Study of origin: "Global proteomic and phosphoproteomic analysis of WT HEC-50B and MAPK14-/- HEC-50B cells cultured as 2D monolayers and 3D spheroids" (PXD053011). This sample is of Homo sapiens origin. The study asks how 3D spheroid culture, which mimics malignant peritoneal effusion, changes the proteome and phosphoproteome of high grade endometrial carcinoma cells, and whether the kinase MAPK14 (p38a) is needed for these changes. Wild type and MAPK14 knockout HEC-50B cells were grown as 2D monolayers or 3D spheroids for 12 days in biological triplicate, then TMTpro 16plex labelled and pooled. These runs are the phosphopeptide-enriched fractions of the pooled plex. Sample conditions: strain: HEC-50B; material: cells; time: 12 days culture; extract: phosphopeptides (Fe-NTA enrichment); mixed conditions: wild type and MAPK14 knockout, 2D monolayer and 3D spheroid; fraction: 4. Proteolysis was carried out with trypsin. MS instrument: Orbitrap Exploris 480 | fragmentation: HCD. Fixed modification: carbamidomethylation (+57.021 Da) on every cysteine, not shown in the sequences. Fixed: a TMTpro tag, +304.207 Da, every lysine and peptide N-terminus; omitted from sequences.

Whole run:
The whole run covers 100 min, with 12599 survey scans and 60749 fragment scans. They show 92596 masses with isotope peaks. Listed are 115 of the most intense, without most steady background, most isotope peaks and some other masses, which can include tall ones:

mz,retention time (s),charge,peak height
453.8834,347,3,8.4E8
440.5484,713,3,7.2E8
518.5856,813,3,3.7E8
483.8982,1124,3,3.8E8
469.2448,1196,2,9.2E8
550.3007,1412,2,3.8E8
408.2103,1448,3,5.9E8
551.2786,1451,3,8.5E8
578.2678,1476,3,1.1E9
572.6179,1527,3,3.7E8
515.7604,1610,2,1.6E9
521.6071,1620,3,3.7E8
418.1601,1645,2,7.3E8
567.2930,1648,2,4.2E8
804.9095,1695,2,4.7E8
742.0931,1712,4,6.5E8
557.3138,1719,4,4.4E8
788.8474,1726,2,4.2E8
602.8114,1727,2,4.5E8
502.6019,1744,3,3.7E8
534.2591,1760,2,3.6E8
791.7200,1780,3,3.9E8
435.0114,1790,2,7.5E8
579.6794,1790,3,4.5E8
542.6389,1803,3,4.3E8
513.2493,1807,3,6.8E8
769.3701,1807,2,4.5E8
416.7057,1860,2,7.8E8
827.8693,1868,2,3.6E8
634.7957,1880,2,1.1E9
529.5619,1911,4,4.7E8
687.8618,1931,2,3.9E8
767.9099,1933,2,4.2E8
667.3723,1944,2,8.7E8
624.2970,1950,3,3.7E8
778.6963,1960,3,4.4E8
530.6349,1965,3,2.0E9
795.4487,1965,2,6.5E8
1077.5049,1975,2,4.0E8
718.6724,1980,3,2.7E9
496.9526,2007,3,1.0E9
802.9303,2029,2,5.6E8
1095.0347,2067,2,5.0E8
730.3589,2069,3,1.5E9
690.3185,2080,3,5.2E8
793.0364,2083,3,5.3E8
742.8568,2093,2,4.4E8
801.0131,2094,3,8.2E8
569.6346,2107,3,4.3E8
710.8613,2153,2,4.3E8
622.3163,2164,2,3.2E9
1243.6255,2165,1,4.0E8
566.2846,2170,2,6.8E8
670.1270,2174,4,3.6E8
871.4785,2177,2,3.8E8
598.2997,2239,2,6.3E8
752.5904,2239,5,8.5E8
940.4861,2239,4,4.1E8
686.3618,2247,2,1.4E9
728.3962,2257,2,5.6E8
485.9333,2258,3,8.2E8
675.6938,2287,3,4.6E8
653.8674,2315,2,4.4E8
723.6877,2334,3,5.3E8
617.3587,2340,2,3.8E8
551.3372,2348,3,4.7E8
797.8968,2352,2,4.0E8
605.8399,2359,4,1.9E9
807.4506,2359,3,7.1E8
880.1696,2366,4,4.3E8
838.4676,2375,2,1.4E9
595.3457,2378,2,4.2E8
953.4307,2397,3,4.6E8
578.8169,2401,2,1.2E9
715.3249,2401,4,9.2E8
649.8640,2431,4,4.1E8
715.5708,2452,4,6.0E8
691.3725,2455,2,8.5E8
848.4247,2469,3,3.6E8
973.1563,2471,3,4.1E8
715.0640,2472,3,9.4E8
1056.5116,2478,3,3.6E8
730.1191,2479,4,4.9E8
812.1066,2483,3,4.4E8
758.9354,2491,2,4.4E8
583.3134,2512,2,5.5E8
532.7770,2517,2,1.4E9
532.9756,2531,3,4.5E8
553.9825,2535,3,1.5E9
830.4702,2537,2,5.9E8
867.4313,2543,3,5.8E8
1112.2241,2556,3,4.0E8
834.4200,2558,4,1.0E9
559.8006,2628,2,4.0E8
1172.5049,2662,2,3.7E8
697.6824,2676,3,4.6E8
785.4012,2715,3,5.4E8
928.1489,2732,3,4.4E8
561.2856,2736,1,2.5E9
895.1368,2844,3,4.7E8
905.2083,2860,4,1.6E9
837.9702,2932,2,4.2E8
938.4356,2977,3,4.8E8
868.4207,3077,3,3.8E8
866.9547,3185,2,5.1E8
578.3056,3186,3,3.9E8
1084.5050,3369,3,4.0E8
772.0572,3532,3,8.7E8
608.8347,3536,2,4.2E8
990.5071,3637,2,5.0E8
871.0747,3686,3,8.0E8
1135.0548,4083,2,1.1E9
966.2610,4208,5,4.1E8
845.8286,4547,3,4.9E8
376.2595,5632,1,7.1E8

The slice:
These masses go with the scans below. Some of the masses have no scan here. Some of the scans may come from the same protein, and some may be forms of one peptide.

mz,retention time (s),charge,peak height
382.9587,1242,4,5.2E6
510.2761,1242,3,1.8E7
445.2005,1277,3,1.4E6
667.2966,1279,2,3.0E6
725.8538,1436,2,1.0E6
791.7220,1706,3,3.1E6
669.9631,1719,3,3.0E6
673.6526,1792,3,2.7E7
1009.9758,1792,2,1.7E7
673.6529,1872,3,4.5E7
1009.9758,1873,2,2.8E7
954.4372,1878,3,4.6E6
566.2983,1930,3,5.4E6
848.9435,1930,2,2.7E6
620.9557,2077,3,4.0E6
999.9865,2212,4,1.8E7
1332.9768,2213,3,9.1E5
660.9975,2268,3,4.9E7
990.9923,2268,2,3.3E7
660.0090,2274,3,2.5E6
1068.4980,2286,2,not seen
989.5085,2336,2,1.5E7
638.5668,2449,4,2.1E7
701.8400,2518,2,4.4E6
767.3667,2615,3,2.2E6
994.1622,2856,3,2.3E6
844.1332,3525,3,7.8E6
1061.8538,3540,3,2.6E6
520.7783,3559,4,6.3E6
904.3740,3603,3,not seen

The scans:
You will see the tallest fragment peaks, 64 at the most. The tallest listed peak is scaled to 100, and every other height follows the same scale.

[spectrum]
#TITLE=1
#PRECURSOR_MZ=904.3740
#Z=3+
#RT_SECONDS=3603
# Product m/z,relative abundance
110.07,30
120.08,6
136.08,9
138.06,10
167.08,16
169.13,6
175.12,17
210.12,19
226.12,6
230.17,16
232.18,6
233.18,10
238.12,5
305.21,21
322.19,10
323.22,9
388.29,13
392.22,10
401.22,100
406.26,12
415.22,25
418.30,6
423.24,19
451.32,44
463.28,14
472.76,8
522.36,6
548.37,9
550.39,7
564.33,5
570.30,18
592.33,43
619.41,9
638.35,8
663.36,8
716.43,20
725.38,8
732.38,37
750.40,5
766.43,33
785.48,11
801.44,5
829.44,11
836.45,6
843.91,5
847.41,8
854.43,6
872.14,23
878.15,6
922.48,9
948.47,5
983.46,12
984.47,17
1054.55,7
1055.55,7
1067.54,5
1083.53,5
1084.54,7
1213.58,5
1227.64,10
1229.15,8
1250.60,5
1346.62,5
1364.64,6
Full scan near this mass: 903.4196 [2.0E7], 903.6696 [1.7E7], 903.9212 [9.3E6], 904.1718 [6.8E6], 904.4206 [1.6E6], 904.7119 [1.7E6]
Candidate sequences:
1. GTEAS(ph)PPQNNSGS(ph)SS(ph)PVFTFR (prob. 0.40)
2. GTEAS(ph)PPQNNS(ph)GSSS(ph)PVFTFR (prob. 0.35)
3. GTEAS(ph)PPQNNSGS(ph)S(ph)SPVFTFR (prob. 0.10)
4. GTEAS(ph)PPQNNS(ph)GSS(ph)SPVFTFR (prob. 0.10)
The doubt is over which residue is modified.
Protein: Calmodulin-regulated spectrin-associated protein 3 (CAMSAP3, Q9P1Y5)
Annotated peaks, assuming the first: 592.33 b_3 | 732.38 b_5-H3PO4 | 766.43 y_6 | 305.21 cleaved tag | 423.24 y_3 | 570.30 y_4 | 175.12 y_1 | 463.28 b_2 | 829.44 b_6-H3PO4 | 322.19 y_2 | 922.48 y_8-H3PO4 | 663.36 b_4 | 1055.55 b_8-H3PO4 isotope | 1054.55 b_8-H3PO4 | 120.08 imm F | 564.33 a_3

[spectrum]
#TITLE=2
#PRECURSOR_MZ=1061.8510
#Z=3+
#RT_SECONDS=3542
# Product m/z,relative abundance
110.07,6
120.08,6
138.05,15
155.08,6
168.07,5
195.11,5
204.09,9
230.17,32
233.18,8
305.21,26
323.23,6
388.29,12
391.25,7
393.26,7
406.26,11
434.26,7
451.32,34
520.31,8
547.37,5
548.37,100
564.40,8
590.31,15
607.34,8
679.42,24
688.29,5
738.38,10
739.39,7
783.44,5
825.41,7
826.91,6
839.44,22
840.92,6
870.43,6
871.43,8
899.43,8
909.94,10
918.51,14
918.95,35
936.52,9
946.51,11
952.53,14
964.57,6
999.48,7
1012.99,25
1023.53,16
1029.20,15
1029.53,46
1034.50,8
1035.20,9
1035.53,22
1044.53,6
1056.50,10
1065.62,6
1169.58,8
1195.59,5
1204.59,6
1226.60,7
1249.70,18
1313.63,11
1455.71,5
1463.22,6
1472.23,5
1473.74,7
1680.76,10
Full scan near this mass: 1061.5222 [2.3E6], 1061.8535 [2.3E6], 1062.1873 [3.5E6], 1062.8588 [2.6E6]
Candidate sequences:
1. TNSMSSSGLGSPNRSS(ph)PSIICMPK (prob. 0.95)
Protein: CCR4-NOT transcription complex subunit 2 (CNOT2, Q9NZN8)
Annotated peaks: 548.37 y_2 | 1029.53 prec-H3PO4+++ isotope | 918.95 b_16-H3PO4++ | 451.32 y_1 | 305.21 cleaved tag | 679.42 y_3 | 839.44 y_4 | 1249.70 y_8 | 590.31 b_3-NH3 | 1029.20 prec-H3PO4+++ | 952.53 y_5 | 406.26 b_1 | 1313.63 b_11 | 1056.50 b_8 | 738.38 b_4 | 1169.58 b_9 | 607.34 b_3 | 520.31 b_2 | 999.48 b_7 | 1226.60 b_10 | 825.41 b_5 | 840.92 b_14++ | 1065.62 y_6

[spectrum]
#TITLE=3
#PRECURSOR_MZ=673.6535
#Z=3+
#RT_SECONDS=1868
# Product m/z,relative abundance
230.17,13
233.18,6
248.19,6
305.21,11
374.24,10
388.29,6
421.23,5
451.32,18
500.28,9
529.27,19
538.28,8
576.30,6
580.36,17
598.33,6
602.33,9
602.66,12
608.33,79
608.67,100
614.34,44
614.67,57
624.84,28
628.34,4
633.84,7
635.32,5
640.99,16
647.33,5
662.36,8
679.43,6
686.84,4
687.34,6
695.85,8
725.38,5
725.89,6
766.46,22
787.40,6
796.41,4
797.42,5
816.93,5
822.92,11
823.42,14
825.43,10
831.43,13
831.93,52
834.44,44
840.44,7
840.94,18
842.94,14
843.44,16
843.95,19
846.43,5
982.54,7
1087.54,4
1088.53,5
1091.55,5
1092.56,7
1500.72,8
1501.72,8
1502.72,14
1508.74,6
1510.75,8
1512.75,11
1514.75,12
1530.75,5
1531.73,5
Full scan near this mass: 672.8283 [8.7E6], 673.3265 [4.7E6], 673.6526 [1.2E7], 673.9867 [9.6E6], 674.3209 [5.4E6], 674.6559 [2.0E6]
Candidate sequences:
1. S(ph)GS(ph)QGRTDSVEK (prob. 0.90)
Protein: Pre-mRNA-splicing factor 38B (PRPF38B, Q5VTL8)
Annotated peaks: 766.46 y_4 | 451.32 y_1 | 580.36 y_2 | 640.99 prec-H3PO4+++ | 305.21 cleaved tag | 662.36 y_9++ | 982.54 y_6 | 679.43 y_3 | 725.89 y_11-H3PO4++ isotope | 598.33 y_8++ | 725.38 y_11-H3PO4++

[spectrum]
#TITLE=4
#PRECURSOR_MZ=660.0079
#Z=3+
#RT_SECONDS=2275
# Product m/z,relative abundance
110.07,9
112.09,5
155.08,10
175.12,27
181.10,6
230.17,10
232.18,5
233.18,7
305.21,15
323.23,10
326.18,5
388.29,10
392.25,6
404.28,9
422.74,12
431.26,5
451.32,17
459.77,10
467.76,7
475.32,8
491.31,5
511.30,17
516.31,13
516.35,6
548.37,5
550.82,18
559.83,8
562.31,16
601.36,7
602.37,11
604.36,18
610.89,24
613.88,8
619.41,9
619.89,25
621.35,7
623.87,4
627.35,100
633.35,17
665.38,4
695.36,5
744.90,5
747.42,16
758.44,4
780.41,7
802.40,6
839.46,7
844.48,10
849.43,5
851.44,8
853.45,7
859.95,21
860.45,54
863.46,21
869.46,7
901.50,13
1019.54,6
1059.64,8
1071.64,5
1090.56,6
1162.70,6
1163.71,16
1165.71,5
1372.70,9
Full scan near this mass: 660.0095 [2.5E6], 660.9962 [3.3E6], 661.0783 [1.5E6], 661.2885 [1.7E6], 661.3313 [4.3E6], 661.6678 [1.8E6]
Candidate sequences:
1. SVSSDS(ph)LGPPRPAPAR (prob. 0.98)
Protein: Calmodulin-regulated spectrin-associated protein 3 (CAMSAP3, Q9P1Y5)
Annotated peaks: 627.35 prec-H3PO4+++ | 175.12 y_1 | 550.82 y_11-H3PO4++ | 511.30 y_5 | 747.42 y_7-NH3 | 305.21 cleaved tag | 901.50 y_9-NH3 | 516.31 y_10++ | 422.74 y_8-NH3++ | 459.77 y_9++ | 844.48 y_8-NH3 | 780.41 b_5 | 392.25 b_1 | 1019.54 b_8-H3PO4 | 431.26 y_8++ | 491.31 b_2 | 695.36 y_14-H3PO4++ | 744.90 y_15-H3PO4++ | 326.18 y_3-NH3 | 849.43 b_6-H3PO4 | 112.09 imm R-NH3 | 665.38 b_4

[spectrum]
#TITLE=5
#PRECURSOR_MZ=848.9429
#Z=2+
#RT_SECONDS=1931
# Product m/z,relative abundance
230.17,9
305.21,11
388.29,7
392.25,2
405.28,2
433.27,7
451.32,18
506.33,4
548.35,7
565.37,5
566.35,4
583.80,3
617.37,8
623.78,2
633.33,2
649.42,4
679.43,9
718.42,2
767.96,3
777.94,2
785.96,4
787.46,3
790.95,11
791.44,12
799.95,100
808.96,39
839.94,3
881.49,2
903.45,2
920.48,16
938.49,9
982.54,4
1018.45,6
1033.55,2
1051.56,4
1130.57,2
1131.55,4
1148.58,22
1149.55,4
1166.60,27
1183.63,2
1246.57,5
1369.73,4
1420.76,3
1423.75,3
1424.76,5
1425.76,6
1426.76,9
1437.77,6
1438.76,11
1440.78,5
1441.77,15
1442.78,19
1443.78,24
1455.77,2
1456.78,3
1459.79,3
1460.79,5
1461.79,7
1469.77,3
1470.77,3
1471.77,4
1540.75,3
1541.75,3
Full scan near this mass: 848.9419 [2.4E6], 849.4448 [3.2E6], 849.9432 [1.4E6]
Candidate sequences:
1. SRS(ph)TSDLDK (prob. 0.95)
Protein: Centrosomal protein of 192 kDa (CEP192, Q8TEP8)
Annotated peaks: 799.95 prec-H3PO4++ | 1148.58 b_8-H3PO4 | 451.32 y_1 | 920.48 b_6-H3PO4 | 305.21 cleaved tag | 679.43 y_3 | 617.37 b_3-H3PO4 | 548.35 b_2 | 1018.45 b_6 | 1246.57 b_8 | 1051.56 y_7-H3PO4 | 566.35 y_2 | 982.54 y_6 | 839.94 prec-H2O++ | 1033.55 b_7-H3PO4 | 718.42 b_4-H3PO4 | 881.49 y_5 | 392.25 b_1 | 623.78 b_8++

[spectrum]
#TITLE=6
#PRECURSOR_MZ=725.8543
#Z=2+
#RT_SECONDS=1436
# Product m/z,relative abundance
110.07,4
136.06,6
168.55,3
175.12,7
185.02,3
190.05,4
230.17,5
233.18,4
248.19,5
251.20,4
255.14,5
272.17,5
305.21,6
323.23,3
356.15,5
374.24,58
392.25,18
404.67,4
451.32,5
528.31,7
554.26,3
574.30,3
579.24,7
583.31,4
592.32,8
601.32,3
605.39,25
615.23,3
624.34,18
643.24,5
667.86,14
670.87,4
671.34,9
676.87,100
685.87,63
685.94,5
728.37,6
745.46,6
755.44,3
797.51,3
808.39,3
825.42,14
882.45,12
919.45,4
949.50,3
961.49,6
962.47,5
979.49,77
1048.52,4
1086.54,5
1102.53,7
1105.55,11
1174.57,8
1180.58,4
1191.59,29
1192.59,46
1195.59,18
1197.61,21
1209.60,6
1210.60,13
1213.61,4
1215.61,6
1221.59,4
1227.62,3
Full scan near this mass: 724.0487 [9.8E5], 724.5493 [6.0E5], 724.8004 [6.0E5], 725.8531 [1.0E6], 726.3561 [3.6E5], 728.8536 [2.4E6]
Candidate sequences:
1. S(ph)PGPGPSQSPR (prob. 0.99)
Protein: Calmodulin-regulated spectrin-associated protein 3 (CAMSAP3, Q9P1Y5)
Annotated peaks: 676.87 prec-H3PO4++ | 979.49 y_10 | 825.42 y_8 | 882.45 y_9 | 671.34 y_6 | 175.12 y_1 | 528.31 b_3-H3PO4 | 961.49 y_10-H2O | 305.21 cleaved tag | 728.37 y_7 | 255.14 y_2-NH3 | 272.17 y_2 | 962.47 y_10-NH3 | 554.26 internal-PGPSQS | 574.30 y_5 | 808.39 y_8-NH3

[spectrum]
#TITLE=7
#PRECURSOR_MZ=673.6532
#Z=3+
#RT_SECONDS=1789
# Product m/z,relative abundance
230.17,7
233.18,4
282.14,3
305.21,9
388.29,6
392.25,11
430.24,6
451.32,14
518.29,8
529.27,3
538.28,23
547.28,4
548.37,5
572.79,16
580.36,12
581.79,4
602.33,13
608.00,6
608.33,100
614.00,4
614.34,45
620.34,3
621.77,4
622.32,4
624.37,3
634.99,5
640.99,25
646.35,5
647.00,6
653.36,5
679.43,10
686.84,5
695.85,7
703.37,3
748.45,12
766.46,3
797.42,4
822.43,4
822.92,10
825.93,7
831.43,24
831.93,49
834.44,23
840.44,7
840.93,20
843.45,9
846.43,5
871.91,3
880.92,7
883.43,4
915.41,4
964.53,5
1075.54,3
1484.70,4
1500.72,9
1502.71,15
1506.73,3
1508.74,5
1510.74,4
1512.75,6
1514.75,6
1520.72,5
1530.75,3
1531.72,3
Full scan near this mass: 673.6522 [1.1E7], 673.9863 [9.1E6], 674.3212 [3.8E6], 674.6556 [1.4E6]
The same precursor as scan 3. A modification may sit on another residue here, which would move the fragments between the two sites. Shared peaks include that scan's y_1, y_2 and y_3.
Candidate sequences:
1. SGS(ph)QGRTDS(ph)VEK (prob. 0.95)
Protein: Pre-mRNA-splicing factor 38B (PRPF38B, Q5VTL8)
Annotated peaks: 640.99 prec-H3PO4+++ | 538.28 b_8-H3PO4++ | 451.32 y_1 | 748.45 y_4-H3PO4 | 580.36 y_2 | 392.25 b_1 | 679.43 y_3 | 305.21 cleaved tag | 518.29 b_3-H3PO4 | 430.24 b_6-H3PO4++ | 846.43 y_4 | 653.36 y_9-H3PO4++ | 646.35 b_4-H3PO4 | 964.53 y_6-H3PO4 | 621.77 b_9-H3PO4++ | 1075.54 b_8-H3PO4 | 703.37 b_5-H3PO4

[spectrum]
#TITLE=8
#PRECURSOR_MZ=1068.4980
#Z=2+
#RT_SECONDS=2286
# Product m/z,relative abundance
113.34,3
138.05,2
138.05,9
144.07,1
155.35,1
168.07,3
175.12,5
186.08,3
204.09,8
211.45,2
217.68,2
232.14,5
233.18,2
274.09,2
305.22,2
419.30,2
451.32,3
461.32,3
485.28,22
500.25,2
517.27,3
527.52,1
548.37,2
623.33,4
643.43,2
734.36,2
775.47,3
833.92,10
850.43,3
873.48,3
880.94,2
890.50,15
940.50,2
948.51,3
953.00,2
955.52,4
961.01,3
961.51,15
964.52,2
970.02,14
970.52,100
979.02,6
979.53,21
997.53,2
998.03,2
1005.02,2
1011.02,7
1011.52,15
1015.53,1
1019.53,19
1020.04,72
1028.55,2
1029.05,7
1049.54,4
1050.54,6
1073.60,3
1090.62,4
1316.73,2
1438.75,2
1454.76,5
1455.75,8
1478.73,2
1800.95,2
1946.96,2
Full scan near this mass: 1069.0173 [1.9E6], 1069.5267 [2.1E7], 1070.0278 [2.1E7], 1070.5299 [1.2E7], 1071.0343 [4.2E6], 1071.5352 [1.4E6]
Candidate sequences: no peptide assigned

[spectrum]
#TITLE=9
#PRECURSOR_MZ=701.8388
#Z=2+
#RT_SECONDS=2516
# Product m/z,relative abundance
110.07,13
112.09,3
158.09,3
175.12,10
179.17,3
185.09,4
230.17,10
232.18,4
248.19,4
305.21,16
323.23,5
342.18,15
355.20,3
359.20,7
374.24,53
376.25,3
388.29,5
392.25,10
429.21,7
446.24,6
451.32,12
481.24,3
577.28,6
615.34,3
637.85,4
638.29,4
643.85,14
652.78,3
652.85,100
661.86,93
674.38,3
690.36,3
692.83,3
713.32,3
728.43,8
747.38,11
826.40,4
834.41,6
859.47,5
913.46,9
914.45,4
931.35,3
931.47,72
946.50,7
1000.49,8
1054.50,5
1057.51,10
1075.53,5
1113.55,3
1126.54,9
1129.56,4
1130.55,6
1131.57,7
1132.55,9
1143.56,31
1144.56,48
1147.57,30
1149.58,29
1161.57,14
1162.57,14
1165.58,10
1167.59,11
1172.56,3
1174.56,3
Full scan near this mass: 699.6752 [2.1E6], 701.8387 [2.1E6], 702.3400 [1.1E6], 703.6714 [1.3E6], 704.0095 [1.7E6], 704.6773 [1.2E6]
Candidate sequences:
1. S(ph)PSGLMSPSR (prob. 0.99)
Protein: Calmodulin-regulated spectrin-associated protein 3 (CAMSAP3, Q9P1Y5)
Annotated peaks: 652.85 prec-H3PO4++ | 931.47 y_9 | 305.21 cleaved tag | 342.18 y_3-NH3 | 747.38 y_7 | 175.12 y_1 | 913.46 y_9-H2O | 728.43 b_5-H3PO4 | 359.20 y_3 | 429.21 y_4-NH3 | 946.50 b_7-H3PO4 | 446.24 y_4 | 577.28 y_5 | 834.41 y_8 | 859.47 b_6-H3PO4 | 826.40 b_5 | 638.29 b_3-H2O | 914.45 y_9-NH3 | 615.34 b_4-H3PO4 | 690.36 y_6 | 158.09 y_1-NH3 | 112.09 imm R-NH3 | 713.32 b_4 | 692.83 prec-H2O++ | 355.20 internal-PSGL

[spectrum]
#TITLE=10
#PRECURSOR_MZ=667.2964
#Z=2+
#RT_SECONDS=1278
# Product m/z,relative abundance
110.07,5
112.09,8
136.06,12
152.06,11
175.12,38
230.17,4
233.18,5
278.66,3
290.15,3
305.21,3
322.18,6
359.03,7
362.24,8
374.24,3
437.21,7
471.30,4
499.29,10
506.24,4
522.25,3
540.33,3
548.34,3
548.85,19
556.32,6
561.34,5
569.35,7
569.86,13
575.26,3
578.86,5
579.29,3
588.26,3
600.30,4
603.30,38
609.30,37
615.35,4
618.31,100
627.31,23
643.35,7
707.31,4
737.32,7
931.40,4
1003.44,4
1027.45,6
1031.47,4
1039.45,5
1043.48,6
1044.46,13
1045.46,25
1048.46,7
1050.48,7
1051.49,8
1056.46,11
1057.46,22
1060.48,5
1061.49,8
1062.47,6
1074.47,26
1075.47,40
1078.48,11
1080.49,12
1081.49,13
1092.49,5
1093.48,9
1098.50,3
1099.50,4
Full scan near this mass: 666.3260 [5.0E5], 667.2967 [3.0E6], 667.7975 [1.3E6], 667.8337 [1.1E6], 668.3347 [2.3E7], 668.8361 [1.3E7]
Candidate sequences:
1. GHGSSS(ph)FDR (prob. 0.85)
2. GHGSS(ph)SFDR (prob. 0.15)
The doubt is over which residue is modified.
Protein: Pre-mRNA-splicing factor 38B (PRPF38B, Q5VTL8)
Annotated peaks, assuming the first: 618.31 prec-H3PO4++ | 175.12 y_1 | 499.29 b_2 | 362.24 b_1 | 112.09 imm R-NH3 | 643.35 b_4 | 437.21 y_3 | 737.32 y_7-H3PO4 | 556.32 b_3 | 322.18 b_4++ | 110.07 imm H | 471.30 a_2 | 615.35 a_4 | 506.24 y_4-H3PO4 | 290.15 y_2 | 305.21 cleaved tag

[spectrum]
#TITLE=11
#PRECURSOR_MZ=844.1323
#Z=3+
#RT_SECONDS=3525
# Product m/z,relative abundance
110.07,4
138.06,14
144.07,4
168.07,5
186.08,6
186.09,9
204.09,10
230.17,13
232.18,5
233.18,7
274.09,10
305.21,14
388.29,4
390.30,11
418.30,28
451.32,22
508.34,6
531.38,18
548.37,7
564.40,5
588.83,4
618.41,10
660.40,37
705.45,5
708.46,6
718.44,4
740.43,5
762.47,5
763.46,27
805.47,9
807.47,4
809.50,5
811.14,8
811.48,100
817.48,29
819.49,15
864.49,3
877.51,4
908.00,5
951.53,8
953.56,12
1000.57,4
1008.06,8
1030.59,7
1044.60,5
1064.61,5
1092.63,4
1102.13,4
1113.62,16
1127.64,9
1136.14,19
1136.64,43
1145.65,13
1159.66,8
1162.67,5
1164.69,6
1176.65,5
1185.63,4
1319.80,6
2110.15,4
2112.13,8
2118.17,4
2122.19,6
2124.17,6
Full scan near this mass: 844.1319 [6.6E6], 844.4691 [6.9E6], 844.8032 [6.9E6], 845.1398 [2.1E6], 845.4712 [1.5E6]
Candidate sequences:
1. LLSSGGPQS(ph)PLRGSTGSLK (prob. 0.99)
Protein: Calmodulin-regulated spectrin-associated protein 3 (CAMSAP3, Q9P1Y5)
Annotated peaks: 811.48 prec-H3PO4+++ | 660.40 y_10++ | 418.30 b_1 | 451.32 y_1 | 531.38 b_2 | 1113.62 b_9-H3PO4 | 819.49 b_6 | 305.21 cleaved tag | 953.56 y_7 | 390.30 a_1 | 618.41 b_3 | 951.53 y_17-H3PO4++ | 1008.06 y_18-H3PO4++ | 708.46 y_4 | 1319.80 y_10 | 740.43 b_12-H3PO4++ | 762.47 b_5 | 705.45 b_4 | 908.00 y_16-H3PO4++ | 564.40 y_2 | 1044.60 b_8 | 809.50 y_5 | 1092.63 y_8-NH3 | 807.47 y_13-H3PO4++ | 864.49 y_15-H3PO4++

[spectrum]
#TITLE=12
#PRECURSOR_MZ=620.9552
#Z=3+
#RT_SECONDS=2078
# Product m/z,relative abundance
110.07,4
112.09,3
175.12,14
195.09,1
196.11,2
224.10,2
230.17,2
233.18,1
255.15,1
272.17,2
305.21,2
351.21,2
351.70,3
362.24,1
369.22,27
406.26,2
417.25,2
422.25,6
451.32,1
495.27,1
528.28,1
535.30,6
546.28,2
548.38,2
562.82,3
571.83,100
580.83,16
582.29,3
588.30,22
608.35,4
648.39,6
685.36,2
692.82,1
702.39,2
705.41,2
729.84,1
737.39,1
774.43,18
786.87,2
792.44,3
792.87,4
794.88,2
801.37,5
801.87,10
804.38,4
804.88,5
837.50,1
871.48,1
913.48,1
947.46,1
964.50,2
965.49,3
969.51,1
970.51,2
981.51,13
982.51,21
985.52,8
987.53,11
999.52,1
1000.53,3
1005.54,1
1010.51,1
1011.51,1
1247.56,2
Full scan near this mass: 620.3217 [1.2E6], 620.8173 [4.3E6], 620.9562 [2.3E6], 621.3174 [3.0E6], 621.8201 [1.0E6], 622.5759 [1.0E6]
Candidate sequences:
1. GHGS(ph)SSFDRELER (prob. 0.25)
2. GHGSSS(ph)FDRELER (prob. 0.25)
3. GHGSS(ph)SFDRELER (prob. 0.25)
4. another sequence or form (prob. 0.25)
The doubt is over which residue is modified.
Protein: Pre-mRNA-splicing factor 38B (PRPF38B, Q5VTL8), if the peptide is right
Annotated peaks, assuming the first: 588.30 prec-H3PO4+++ | 175.12 y_1 | 110.07 imm H | 351.70 y_5++ | 112.09 imm R-NH3 | 794.88 b_12-H3PO4++ | 305.21 cleaved tag | 702.39 y_5 | 546.28 y_4 | 417.25 y_3 | 685.36 y_5-NH3 | 362.24 b_1 | 947.46 y_7-NH3 | 528.28 y_4-H2O

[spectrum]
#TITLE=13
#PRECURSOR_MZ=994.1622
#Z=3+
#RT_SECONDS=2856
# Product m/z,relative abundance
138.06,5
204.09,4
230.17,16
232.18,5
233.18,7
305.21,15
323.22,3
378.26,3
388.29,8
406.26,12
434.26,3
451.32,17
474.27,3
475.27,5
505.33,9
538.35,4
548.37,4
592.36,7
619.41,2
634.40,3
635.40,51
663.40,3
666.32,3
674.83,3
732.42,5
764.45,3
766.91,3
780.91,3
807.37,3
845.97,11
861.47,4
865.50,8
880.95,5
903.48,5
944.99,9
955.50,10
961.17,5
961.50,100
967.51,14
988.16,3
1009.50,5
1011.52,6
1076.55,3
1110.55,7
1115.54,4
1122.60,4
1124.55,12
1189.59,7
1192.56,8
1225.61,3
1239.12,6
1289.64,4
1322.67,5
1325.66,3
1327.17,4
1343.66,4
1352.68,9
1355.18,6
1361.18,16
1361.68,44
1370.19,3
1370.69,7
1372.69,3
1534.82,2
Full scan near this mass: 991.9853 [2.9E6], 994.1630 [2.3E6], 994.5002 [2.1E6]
Candidate sequences:
1. TVSAS(ph)ESEDRLVAEQETEPSK (prob. 0.95)
Protein: Cell cycle progression protein 1 (CCPG1, Q9ULG6)
Annotated peaks: 961.50 prec-H3PO4+++ | 635.40 y_3 | 451.32 y_1 | 305.21 cleaved tag | 1124.55 b_18-H3PO4++ | 406.26 b_1 | 845.97 y_12++ | 505.33 b_2 | 865.50 y_5 | 1192.56 b_9-H3PO4 | 1110.55 y_17-H3PO4++ | 592.36 b_3 | 1189.59 y_19-H3PO4++ | 1011.52 y_15++ | 1239.12 y_20-H3PO4++ | 732.42 b_5-H3PO4 | 903.48 y_13++ | 1322.67 y_9 | 880.95 b_14-H3PO4++ | 1009.50 b_16-H3PO4++ | 861.47 b_6-H3PO4 | 538.35 y_2 | 1122.60 y_7 | 674.83 b_10-H3PO4++ | 988.16 prec-H2O+++ | 764.45 y_4 | 663.40 b_4 | 780.91 b_12-H3PO4++ | 378.26 a_1 | 1534.82 y_11

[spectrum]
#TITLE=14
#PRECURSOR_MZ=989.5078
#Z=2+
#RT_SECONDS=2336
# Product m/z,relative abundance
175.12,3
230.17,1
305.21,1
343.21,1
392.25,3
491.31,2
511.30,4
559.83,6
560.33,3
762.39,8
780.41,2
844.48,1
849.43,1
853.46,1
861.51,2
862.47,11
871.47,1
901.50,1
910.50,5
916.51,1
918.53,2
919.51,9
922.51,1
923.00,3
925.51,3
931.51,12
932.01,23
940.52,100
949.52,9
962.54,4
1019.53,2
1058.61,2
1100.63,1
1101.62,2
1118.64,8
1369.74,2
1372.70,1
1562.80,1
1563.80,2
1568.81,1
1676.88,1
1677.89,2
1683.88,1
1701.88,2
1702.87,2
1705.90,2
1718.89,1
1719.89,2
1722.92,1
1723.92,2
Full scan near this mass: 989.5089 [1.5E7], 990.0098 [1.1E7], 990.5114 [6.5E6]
Same neutral mass as scan 4, in a different charge state. A modification may sit on another residue here, which would move the fragments between the two sites. The peaks in common include scan 4's b_1, b_2, y_1 and y_5.
Candidate sequences:
1. SVS(ph)SDSLGPPRPAPAR (prob. 0.75)
2. SVSS(ph)DSLGPPRPAPAR (prob. 0.20)
The doubt is over which residue is modified.
Protein: Calmodulin-regulated spectrin-associated protein 3 (CAMSAP3, Q9P1Y5)
Annotated peaks, assuming the first: 940.52 prec-H3PO4++ | 762.39 b_5-H3PO4 | 1118.64 y_11 | 559.83 y_11++ | 511.30 y_5 | 392.25 b_1 | 560.33 b_3-H3PO4 | 175.12 y_1 | 1101.62 y_11-NH3 | 861.51 y_8 | 918.53 y_9 | 1019.53 b_8-H3PO4 | 491.31 b_2 | 1369.74 b_11-H3PO4 | 901.50 y_9-NH3 | 1100.63 y_11-H2O | 853.46 b_15-H3PO4++ | 305.21 cleaved tag | 844.48 y_8-NH3 | 343.21 y_3 | 849.43 b_6-H3PO4

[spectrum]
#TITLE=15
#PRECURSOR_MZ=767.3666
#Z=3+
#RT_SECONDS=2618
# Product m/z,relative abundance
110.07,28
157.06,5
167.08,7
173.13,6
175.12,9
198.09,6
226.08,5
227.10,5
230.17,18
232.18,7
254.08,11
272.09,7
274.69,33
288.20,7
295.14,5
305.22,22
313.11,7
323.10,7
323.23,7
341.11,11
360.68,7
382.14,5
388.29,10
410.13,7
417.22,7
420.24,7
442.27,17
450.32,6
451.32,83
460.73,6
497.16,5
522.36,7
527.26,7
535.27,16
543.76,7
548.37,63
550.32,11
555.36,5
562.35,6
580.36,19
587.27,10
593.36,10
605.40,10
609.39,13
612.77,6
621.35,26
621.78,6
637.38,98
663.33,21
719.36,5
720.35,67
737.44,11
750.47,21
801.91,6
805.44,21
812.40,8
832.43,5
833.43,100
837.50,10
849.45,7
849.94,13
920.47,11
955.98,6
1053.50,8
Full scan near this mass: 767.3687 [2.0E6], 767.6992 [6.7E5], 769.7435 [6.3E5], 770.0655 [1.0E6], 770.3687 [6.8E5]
Candidate sequences:
1. DDQGLSSDS(ph)SSSLGEK (prob. 0.30)
2. DDQGLSS(ph)DSSSSLGEK (prob. 0.30)
3. DDQGLSSDSS(ph)SSLGEK (prob. 0.20)
4. DDQGLSSDSSS(ph)SLGEK (prob. 0.15)
The doubt is over which residue is modified.
Protein: Intron Large complex component GCFC2 (GCFC2, P16383)
Annotated peaks, assuming the first: 833.43 b_5 | 637.38 y_3 | 451.32 y_1 | 720.35 b_4 | 305.22 cleaved tag | 750.47 y_4 | 663.33 b_3 | 805.44 a_5 | 580.36 y_2 | 535.27 b_2 | 920.47 b_6 | 837.50 y_5 | 420.24 b_1 | 562.35 y_2-H2O

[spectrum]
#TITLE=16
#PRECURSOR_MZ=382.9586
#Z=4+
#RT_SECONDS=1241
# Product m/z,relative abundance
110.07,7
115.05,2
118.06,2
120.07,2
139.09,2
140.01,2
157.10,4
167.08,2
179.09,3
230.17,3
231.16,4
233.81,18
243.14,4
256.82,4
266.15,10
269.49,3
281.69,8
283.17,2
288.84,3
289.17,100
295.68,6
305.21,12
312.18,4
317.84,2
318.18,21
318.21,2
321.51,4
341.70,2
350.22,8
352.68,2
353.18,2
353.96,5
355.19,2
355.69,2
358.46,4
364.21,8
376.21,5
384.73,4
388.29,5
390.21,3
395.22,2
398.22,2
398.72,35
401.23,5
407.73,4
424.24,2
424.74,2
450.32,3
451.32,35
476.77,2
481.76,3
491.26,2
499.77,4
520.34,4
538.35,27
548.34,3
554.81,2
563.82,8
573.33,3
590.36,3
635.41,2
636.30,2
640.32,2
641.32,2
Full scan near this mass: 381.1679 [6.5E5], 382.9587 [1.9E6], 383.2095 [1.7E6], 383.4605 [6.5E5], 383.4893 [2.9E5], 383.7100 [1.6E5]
Candidate sequences:
1. REHS(ph)PSK (prob. 0.98)
Protein: Pre-mRNA-splicing factor 38B (PRPF38B, Q5VTL8)
Annotated peaks: 451.32 y_1 | 398.72 b_4-H3PO4++ | 538.35 y_2 | 305.21 cleaved tag | 364.21 b_3++ | 110.07 imm H | 295.68 b_2++ | 231.16 b_1++ | 358.46 prec-H3PO4++++ | 520.34 y_2-H2O | 243.14 b_3+++ | 573.33 b_2-NH3 | 590.36 b_2 | 318.21 y_3++ | 635.41 y_3

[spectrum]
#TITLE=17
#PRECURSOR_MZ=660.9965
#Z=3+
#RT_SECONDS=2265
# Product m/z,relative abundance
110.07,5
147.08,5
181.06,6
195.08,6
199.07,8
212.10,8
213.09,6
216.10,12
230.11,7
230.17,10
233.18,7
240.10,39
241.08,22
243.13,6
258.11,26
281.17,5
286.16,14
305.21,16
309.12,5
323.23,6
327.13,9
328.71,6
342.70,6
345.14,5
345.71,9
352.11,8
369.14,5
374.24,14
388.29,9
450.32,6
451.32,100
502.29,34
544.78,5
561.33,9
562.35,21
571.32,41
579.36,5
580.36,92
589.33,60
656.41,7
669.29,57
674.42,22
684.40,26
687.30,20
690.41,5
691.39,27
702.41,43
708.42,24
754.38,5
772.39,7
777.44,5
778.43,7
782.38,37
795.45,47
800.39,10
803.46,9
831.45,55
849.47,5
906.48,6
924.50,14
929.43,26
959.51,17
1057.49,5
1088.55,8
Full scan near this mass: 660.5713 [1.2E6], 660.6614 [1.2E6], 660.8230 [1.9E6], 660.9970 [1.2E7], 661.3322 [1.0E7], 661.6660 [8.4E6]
Candidate sequences:
1. S(ph)QSIEQESQEK (prob. 0.99)
Protein: Pre-mRNA-splicing factor 38B (PRPF38B, Q5VTL8)
Annotated peaks: 451.32 y_1 | 580.36 y_2 | 589.33 b_3-H3PO4 | 669.29 b_3-H2O | 831.45 b_5-H3PO4 | 795.45 y_4 | 702.41 b_4-H3PO4 | 240.10 internal-EQ-H2O | 782.38 b_4-H2O | 502.29 b_2-H3PO4 | 691.39 y_3-NH3 | 929.43 b_5 | 258.11 internal-EQ | 708.42 y_3 | 562.35 y_2-H2O | 687.30 b_3 | 959.51 b_6-H3PO4 | 305.21 cleaved tag | 924.50 y_5 | 216.10 internal-QS | 800.39 b_4 | 327.13 internal-QES-H2O | 345.71 y_3-H2O++ | 1088.55 b_7-H3PO4 | 772.39 a_4 | 778.43 y_4-NH3 | 230.11 internal-EQ-CO | 906.48 y_5-H2O | 243.13 internal-IE | 777.44 y_4-H2O | 345.14 internal-QES | 690.41 y_3-H2O | 1057.49 b_6

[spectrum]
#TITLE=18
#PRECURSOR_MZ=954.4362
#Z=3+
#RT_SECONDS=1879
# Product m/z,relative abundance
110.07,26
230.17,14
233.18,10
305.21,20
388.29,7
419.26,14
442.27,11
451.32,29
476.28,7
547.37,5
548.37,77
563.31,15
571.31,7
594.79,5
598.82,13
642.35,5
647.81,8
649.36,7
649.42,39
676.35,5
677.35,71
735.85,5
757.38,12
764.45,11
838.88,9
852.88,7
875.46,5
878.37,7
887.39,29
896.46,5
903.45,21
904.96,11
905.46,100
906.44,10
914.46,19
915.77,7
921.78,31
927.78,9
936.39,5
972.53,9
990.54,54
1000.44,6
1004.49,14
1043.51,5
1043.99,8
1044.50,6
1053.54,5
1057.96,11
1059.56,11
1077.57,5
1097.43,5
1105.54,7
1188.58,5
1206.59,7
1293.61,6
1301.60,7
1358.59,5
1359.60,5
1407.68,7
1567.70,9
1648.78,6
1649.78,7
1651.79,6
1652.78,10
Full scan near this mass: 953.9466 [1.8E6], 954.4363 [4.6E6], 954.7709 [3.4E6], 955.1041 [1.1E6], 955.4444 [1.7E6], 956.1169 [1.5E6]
Candidate sequences:
1. NGSNPETTTSGGCHS(ph)PEDTPK (prob. 0.99)
Protein: Golgin subfamily A member 2 (GOLGA2, Q08379)
Annotated peaks: 548.37 y_2 | 677.35 b_4 | 990.54 y_6 | 649.42 y_3 | 921.78 prec-H3PO4+++ | 451.32 y_1 | 887.39 b_15-H3PO4++ | 110.07 imm H | 903.45 b_6 | 305.21 cleaved tag | 563.31 b_3 | 1004.49 b_7 | 419.26 b_1 | 598.82 y_8-H3PO4++ | 757.38 b_5-NH3 | 764.45 y_4 | 1057.96 b_18-H3PO4++ | 1059.56 y_7-H3PO4 | 1567.70 b_13 | 972.53 y_6-H2O | 1043.99 y_17-H3PO4++ | 647.81 y_8++ | 852.88 b_14++ | 1206.59 b_9 | 649.36 a_4 | 1105.54 b_8 | 1407.68 b_12 | 476.28 b_2 | 1000.44 b_17-H3PO4++ | 1188.58 b_9-H2O | 735.85 y_11-H3PO4++

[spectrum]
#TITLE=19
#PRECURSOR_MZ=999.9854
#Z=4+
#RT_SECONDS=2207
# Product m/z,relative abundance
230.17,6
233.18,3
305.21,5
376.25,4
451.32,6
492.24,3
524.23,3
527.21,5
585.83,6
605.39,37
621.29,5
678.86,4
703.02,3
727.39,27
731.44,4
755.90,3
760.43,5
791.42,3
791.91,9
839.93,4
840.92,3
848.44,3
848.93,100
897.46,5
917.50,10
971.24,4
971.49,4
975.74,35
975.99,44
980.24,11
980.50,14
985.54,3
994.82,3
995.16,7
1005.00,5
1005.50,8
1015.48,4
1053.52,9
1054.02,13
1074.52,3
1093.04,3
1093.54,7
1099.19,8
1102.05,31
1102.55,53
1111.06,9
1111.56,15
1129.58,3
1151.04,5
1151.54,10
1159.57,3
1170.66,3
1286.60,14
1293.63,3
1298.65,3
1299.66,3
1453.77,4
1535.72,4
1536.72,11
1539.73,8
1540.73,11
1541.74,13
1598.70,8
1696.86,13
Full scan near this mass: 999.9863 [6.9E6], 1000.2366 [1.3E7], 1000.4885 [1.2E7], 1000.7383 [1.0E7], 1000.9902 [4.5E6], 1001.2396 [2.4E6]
Candidate sequences:
1. ASASRPQPAPADGADPPPAEEPEARPDGEGS(ph)PGK (prob. 0.90)
Protein: Breakpoint cluster region protein (BCR, P11274)
Annotated peaks: 848.93 b_15++ | 1102.55 y_19-H3PO4++ isotope | 605.39 y_3 | 1102.05 y_19-H3PO4++ | 727.39 b_12++ | 1054.02 y_18-H3PO4++ isotope | 1696.86 b_15 | 917.50 y_7-H3PO4 | 1151.54 y_19++ isotope | 791.91 y_13-H3PO4++ | 1053.52 y_18-H3PO4++ | 1005.50 y_17-H3PO4++ isotope | 995.16 b_27+++ isotope | 585.83 b_9++ | 451.32 y_1 | 1151.04 y_19++ | 897.46 b_16++ | 527.21 internal-PADGAD | 1005.00 y_17-H3PO4++ | 621.29 internal-PPPAEE | 760.43 b_5-NH3 | 305.21 cleaved tag | 376.25 b_1 | 678.86 y_11-H3PO4++ | 1015.48 y_7 | 1453.77 b_12 | 839.93 b_15-H2O++ | 731.44 y_5-H3PO4 | 985.54 b_7-NH3 | 791.42 b_14++ | 1129.58 y_9-H3PO4 | 492.24 internal-PPPAE | 1170.66 b_9 | 755.90 b_13++ | 524.23 internal-PPAEE | 994.82 b_27+++ | 1159.57 y_20-H3PO4++

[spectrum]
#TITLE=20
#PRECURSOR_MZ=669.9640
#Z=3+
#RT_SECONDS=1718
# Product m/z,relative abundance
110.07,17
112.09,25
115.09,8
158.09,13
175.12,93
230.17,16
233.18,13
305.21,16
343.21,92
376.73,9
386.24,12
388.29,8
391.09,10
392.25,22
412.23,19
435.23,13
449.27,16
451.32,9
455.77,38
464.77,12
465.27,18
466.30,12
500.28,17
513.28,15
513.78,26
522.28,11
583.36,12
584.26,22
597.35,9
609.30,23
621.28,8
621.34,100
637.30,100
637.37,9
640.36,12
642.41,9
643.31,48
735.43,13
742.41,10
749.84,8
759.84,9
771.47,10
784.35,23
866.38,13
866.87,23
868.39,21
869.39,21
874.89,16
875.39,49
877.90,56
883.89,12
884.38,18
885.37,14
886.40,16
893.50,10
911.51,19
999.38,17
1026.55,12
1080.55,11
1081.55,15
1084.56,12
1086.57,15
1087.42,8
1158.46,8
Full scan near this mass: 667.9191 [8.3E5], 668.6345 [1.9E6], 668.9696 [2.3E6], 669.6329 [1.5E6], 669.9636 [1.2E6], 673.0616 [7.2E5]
Candidate sequences:
1. SGCCDDSALARS(ph)PAR with an M+1 precursor (prob. 0.95)
Protein: Calmodulin-regulated spectrin-associated protein 3 (CAMSAP3, Q9P1Y5)
Annotated peaks: 175.12 y_1 | 343.21 y_3 | 455.77 y_9-H3PO4++ | 513.78 y_10-H3PO4++ isotope | 112.09 imm R-NH3 | 609.30 b_3 | 392.25 b_1 | 412.23 y_4-H3PO4 | 999.38 b_6 | 449.27 b_2 | 305.21 cleaved tag | 513.28 y_10-H3PO4++ | 158.09 y_1-NH3 | 391.09 internal-CDD | 376.73 y_7-H3PO4++

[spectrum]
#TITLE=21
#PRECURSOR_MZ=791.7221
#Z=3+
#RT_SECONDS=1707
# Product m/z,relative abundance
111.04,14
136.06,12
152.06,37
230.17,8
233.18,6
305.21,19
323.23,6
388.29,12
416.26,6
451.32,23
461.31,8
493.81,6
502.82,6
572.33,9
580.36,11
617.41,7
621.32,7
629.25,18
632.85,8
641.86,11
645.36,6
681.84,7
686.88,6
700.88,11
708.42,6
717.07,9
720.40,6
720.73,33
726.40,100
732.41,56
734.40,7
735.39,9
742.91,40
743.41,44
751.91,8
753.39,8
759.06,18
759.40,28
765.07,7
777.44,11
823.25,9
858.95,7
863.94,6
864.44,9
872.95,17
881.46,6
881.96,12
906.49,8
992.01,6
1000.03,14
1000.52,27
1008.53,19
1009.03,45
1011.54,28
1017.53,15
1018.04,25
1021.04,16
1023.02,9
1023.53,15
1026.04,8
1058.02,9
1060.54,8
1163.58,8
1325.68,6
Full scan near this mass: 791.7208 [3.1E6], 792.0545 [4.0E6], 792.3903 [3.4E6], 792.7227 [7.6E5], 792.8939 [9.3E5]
Relative to scan 17, this peptide measures about 392.18 Da heavier. The peaks in common include that scan's y_1, y_2 and y_3.
Candidate sequences:
1. RRSQS(ph)IEQES(ph)QEK (prob. 0.60)
2. RRS(ph)QSIEQES(ph)QEK (prob. 0.30)
The doubt is over which residue is modified.
Protein: Pre-mRNA-splicing factor 38B (PRPF38B, Q5VTL8)
Annotated peaks, assuming the first: 759.40 prec-H3PO4+++ isotope | 451.32 y_1 | 305.21 cleaved tag | 759.06 prec-H3PO4+++ | 777.44 y_4-H3PO4 | 580.36 y_2 | 700.88 b_9-H3PO4++ | 572.33 b_7-H3PO4++ | 906.49 y_5-H3PO4 | 1163.58 y_7-H3PO4 | 461.31 b_1 | 621.32 b_7++ | 617.41 b_2 | 708.42 y_3

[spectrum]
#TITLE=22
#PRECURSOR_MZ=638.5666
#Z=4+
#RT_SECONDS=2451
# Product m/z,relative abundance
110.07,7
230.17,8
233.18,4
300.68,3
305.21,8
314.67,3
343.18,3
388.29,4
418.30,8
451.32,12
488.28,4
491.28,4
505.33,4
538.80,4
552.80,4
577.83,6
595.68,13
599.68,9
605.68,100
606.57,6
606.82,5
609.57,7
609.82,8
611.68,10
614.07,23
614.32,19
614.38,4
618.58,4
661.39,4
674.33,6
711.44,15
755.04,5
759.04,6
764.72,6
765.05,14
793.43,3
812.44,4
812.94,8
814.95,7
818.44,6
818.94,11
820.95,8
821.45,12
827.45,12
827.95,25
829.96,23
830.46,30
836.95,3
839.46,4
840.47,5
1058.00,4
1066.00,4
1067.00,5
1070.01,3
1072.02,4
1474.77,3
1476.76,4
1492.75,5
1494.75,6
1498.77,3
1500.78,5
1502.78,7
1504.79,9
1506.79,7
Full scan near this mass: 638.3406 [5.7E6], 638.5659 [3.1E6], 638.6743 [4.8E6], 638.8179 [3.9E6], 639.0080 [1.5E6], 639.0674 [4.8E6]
Candidate sequences:
1. EGHGS(ph)SSFDRELEREK (prob. 0.35)
2. EGHGSS(ph)SFDRELEREK (prob. 0.30)
3. EGHGSSS(ph)FDRELEREK (prob. 0.25)
The doubt is over which residue is modified.
Protein: Pre-mRNA-splicing factor 38B (PRPF38B, Q5VTL8)
Annotated peaks, assuming the first: 614.07 prec-H3PO4++++ | 614.32 prec-H3PO4++++ isotope | 451.32 y_1 | 305.21 cleaved tag | 110.07 imm H | 491.28 b_2 | 343.18 b_4++ | 314.67 b_3++

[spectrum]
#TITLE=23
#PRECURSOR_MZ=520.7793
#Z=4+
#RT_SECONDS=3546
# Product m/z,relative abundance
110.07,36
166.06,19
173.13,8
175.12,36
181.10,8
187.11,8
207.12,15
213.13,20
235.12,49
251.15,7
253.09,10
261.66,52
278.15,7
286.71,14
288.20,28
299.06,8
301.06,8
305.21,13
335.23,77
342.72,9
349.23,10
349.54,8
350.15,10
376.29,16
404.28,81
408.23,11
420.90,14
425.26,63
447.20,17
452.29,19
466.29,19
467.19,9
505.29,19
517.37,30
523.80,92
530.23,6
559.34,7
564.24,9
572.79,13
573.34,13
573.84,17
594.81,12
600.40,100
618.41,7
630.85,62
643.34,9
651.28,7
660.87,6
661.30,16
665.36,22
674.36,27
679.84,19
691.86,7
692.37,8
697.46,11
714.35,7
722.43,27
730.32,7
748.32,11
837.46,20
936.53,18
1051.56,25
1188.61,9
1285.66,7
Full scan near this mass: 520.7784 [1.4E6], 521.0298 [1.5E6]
Candidate sequences:
1. VLT(ph)PPHDVDSLPHLR (prob. 0.99)
Protein: Calmodulin-regulated spectrin-associated protein 3 (CAMSAP3, Q9P1Y5)
Annotated peaks: 600.40 b_3-H3PO4 | 523.80 b_7-H3PO4++ | 404.28 b_1 | 425.26 y_3 | 630.85 b_9-H3PO4++ | 261.66 y_4++ | 235.12 internal-PH | 175.12 y_1 | 110.07 imm H | 517.37 b_2 | 288.20 y_2 | 674.36 b_10-H3PO4++ | 722.43 y_6 | 1051.56 y_9 | 837.46 y_7 | 213.13 y_3++ | 466.29 b_6-H3PO4++ | 679.84 b_9++ | 505.29 y_4-NH3 | 936.53 y_8 | 573.84 b_8-H3PO4++ isotope | 447.20 internal-PPHD | 661.30 internal-PPHDVD | 376.29 a_1 | 207.12 internal-PH-CO | 572.79 b_7++ | 573.34 b_8-H3PO4++ | 305.21 cleaved tag | 594.81 y_10++ | 408.23 y_3-NH3 | 697.46 b_4-H3PO4 | 253.09 internal-HD | 350.15 internal-PHD | 564.24 internal-PHDVD | 643.34 y_11++ | 1188.61 y_10 | 467.19 internal-HDVD | 692.37 y_12++ isotope | 251.15 internal-HL | 1285.66 y_11 | 714.35 b_10-H2O++ | 651.28 internal-PHDVDS | 691.86 y_12++

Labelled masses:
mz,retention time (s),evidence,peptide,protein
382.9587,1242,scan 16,REHS(ph)PSK,PRPF38B
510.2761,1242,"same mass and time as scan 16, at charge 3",REHS(ph)PSK,PRPF38B
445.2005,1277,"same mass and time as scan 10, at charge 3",GHGSSS(ph)FDR (site uncertain),PRPF38B
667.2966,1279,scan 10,GHGSSS(ph)FDR (site uncertain),PRPF38B
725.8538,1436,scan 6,S(ph)PGPGPSQSPR,CAMSAP3
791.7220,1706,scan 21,RRSQS(ph)IEQES(ph)QEK (site uncertain),PRPF38B
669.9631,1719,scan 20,SGCCDDSALARS(ph)PAR with an M+1 precursor,CAMSAP3
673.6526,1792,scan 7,SGS(ph)QGRTDS(ph)VEK,PRPF38B
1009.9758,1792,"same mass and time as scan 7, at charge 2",SGS(ph)QGRTDS(ph)VEK,PRPF38B
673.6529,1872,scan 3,S(ph)GS(ph)QGRTDSVEK,PRPF38B
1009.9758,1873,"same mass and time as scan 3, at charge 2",S(ph)GS(ph)QGRTDSVEK,PRPF38B
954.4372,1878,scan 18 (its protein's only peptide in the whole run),NGSNPETTTSGGCHS(ph)PEDTPK,GOLGA2 (rests on one peptide)
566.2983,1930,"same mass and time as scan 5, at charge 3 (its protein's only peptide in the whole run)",SRS(ph)TSDLDK,CEP192 (rests on one peptide)
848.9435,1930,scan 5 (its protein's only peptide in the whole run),SRS(ph)TSDLDK,CEP192 (rests on one peptide)
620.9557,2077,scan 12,GHGS(ph)SSFDRELER (only a guess),"PRPF38B, if the peptide is right"
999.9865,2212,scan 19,ASASRPQPAPADGADPPPAEEPEARPDGEGS(ph)PGK,BCR
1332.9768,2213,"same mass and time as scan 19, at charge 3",ASASRPQPAPADGADPPPAEEPEARPDGEGS(ph)PGK,BCR
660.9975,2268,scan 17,S(ph)QSIEQESQEK,PRPF38B
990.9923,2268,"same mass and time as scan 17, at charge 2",S(ph)QSIEQESQEK,PRPF38B
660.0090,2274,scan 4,SVSSDS(ph)LGPPRPAPAR,CAMSAP3
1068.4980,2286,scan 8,unknown,-
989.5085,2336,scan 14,SVS(ph)SDSLGPPRPAPAR (site uncertain),CAMSAP3
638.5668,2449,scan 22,EGHGS(ph)SSFDRELEREK (site uncertain),PRPF38B
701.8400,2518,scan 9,S(ph)PSGLMSPSR,CAMSAP3
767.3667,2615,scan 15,DDQGLSSDS(ph)SSSLGEK (site uncertain),GCFC2
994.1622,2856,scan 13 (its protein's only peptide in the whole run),TVSAS(ph)ESEDRLVAEQETEPSK,CCPG1 (rests on one peptide)
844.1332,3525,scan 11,LLSSGGPQS(ph)PLRGSTGSLK,CAMSAP3
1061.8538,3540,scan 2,TNSMSSSGLGSPNRSS(ph)PSIICMPK,CNOT2
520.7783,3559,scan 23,VLT(ph)PPHDVDSLPHLR,CAMSAP3
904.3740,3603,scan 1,GTEAS(ph)PPQNNSGS(ph)SS(ph)PVFTFR (site uncertain),CAMSAP3

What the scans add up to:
- Scans 1, 4, 6, 9, 11, 14, 20 and 23: 7 peptides of Calmodulin-regulated spectrin-associated protein 3 (CAMSAP3, Q9P1Y5). These scans cover residues 337-357, 360-378, 429-444, 769-779, 797-811, 1020-1034 and 1074-1083 of its 1249 residues.
- Scans 3, 7, 10, 16, 17, 21 and 22: 6 peptides of Pre-mRNA-splicing factor 38B (PRPF38B, Q5VTL8). These scans cover residues 284-299, 473-484, 488-494 and 525-537 of its 546 residues. Scan 12 may belong here too.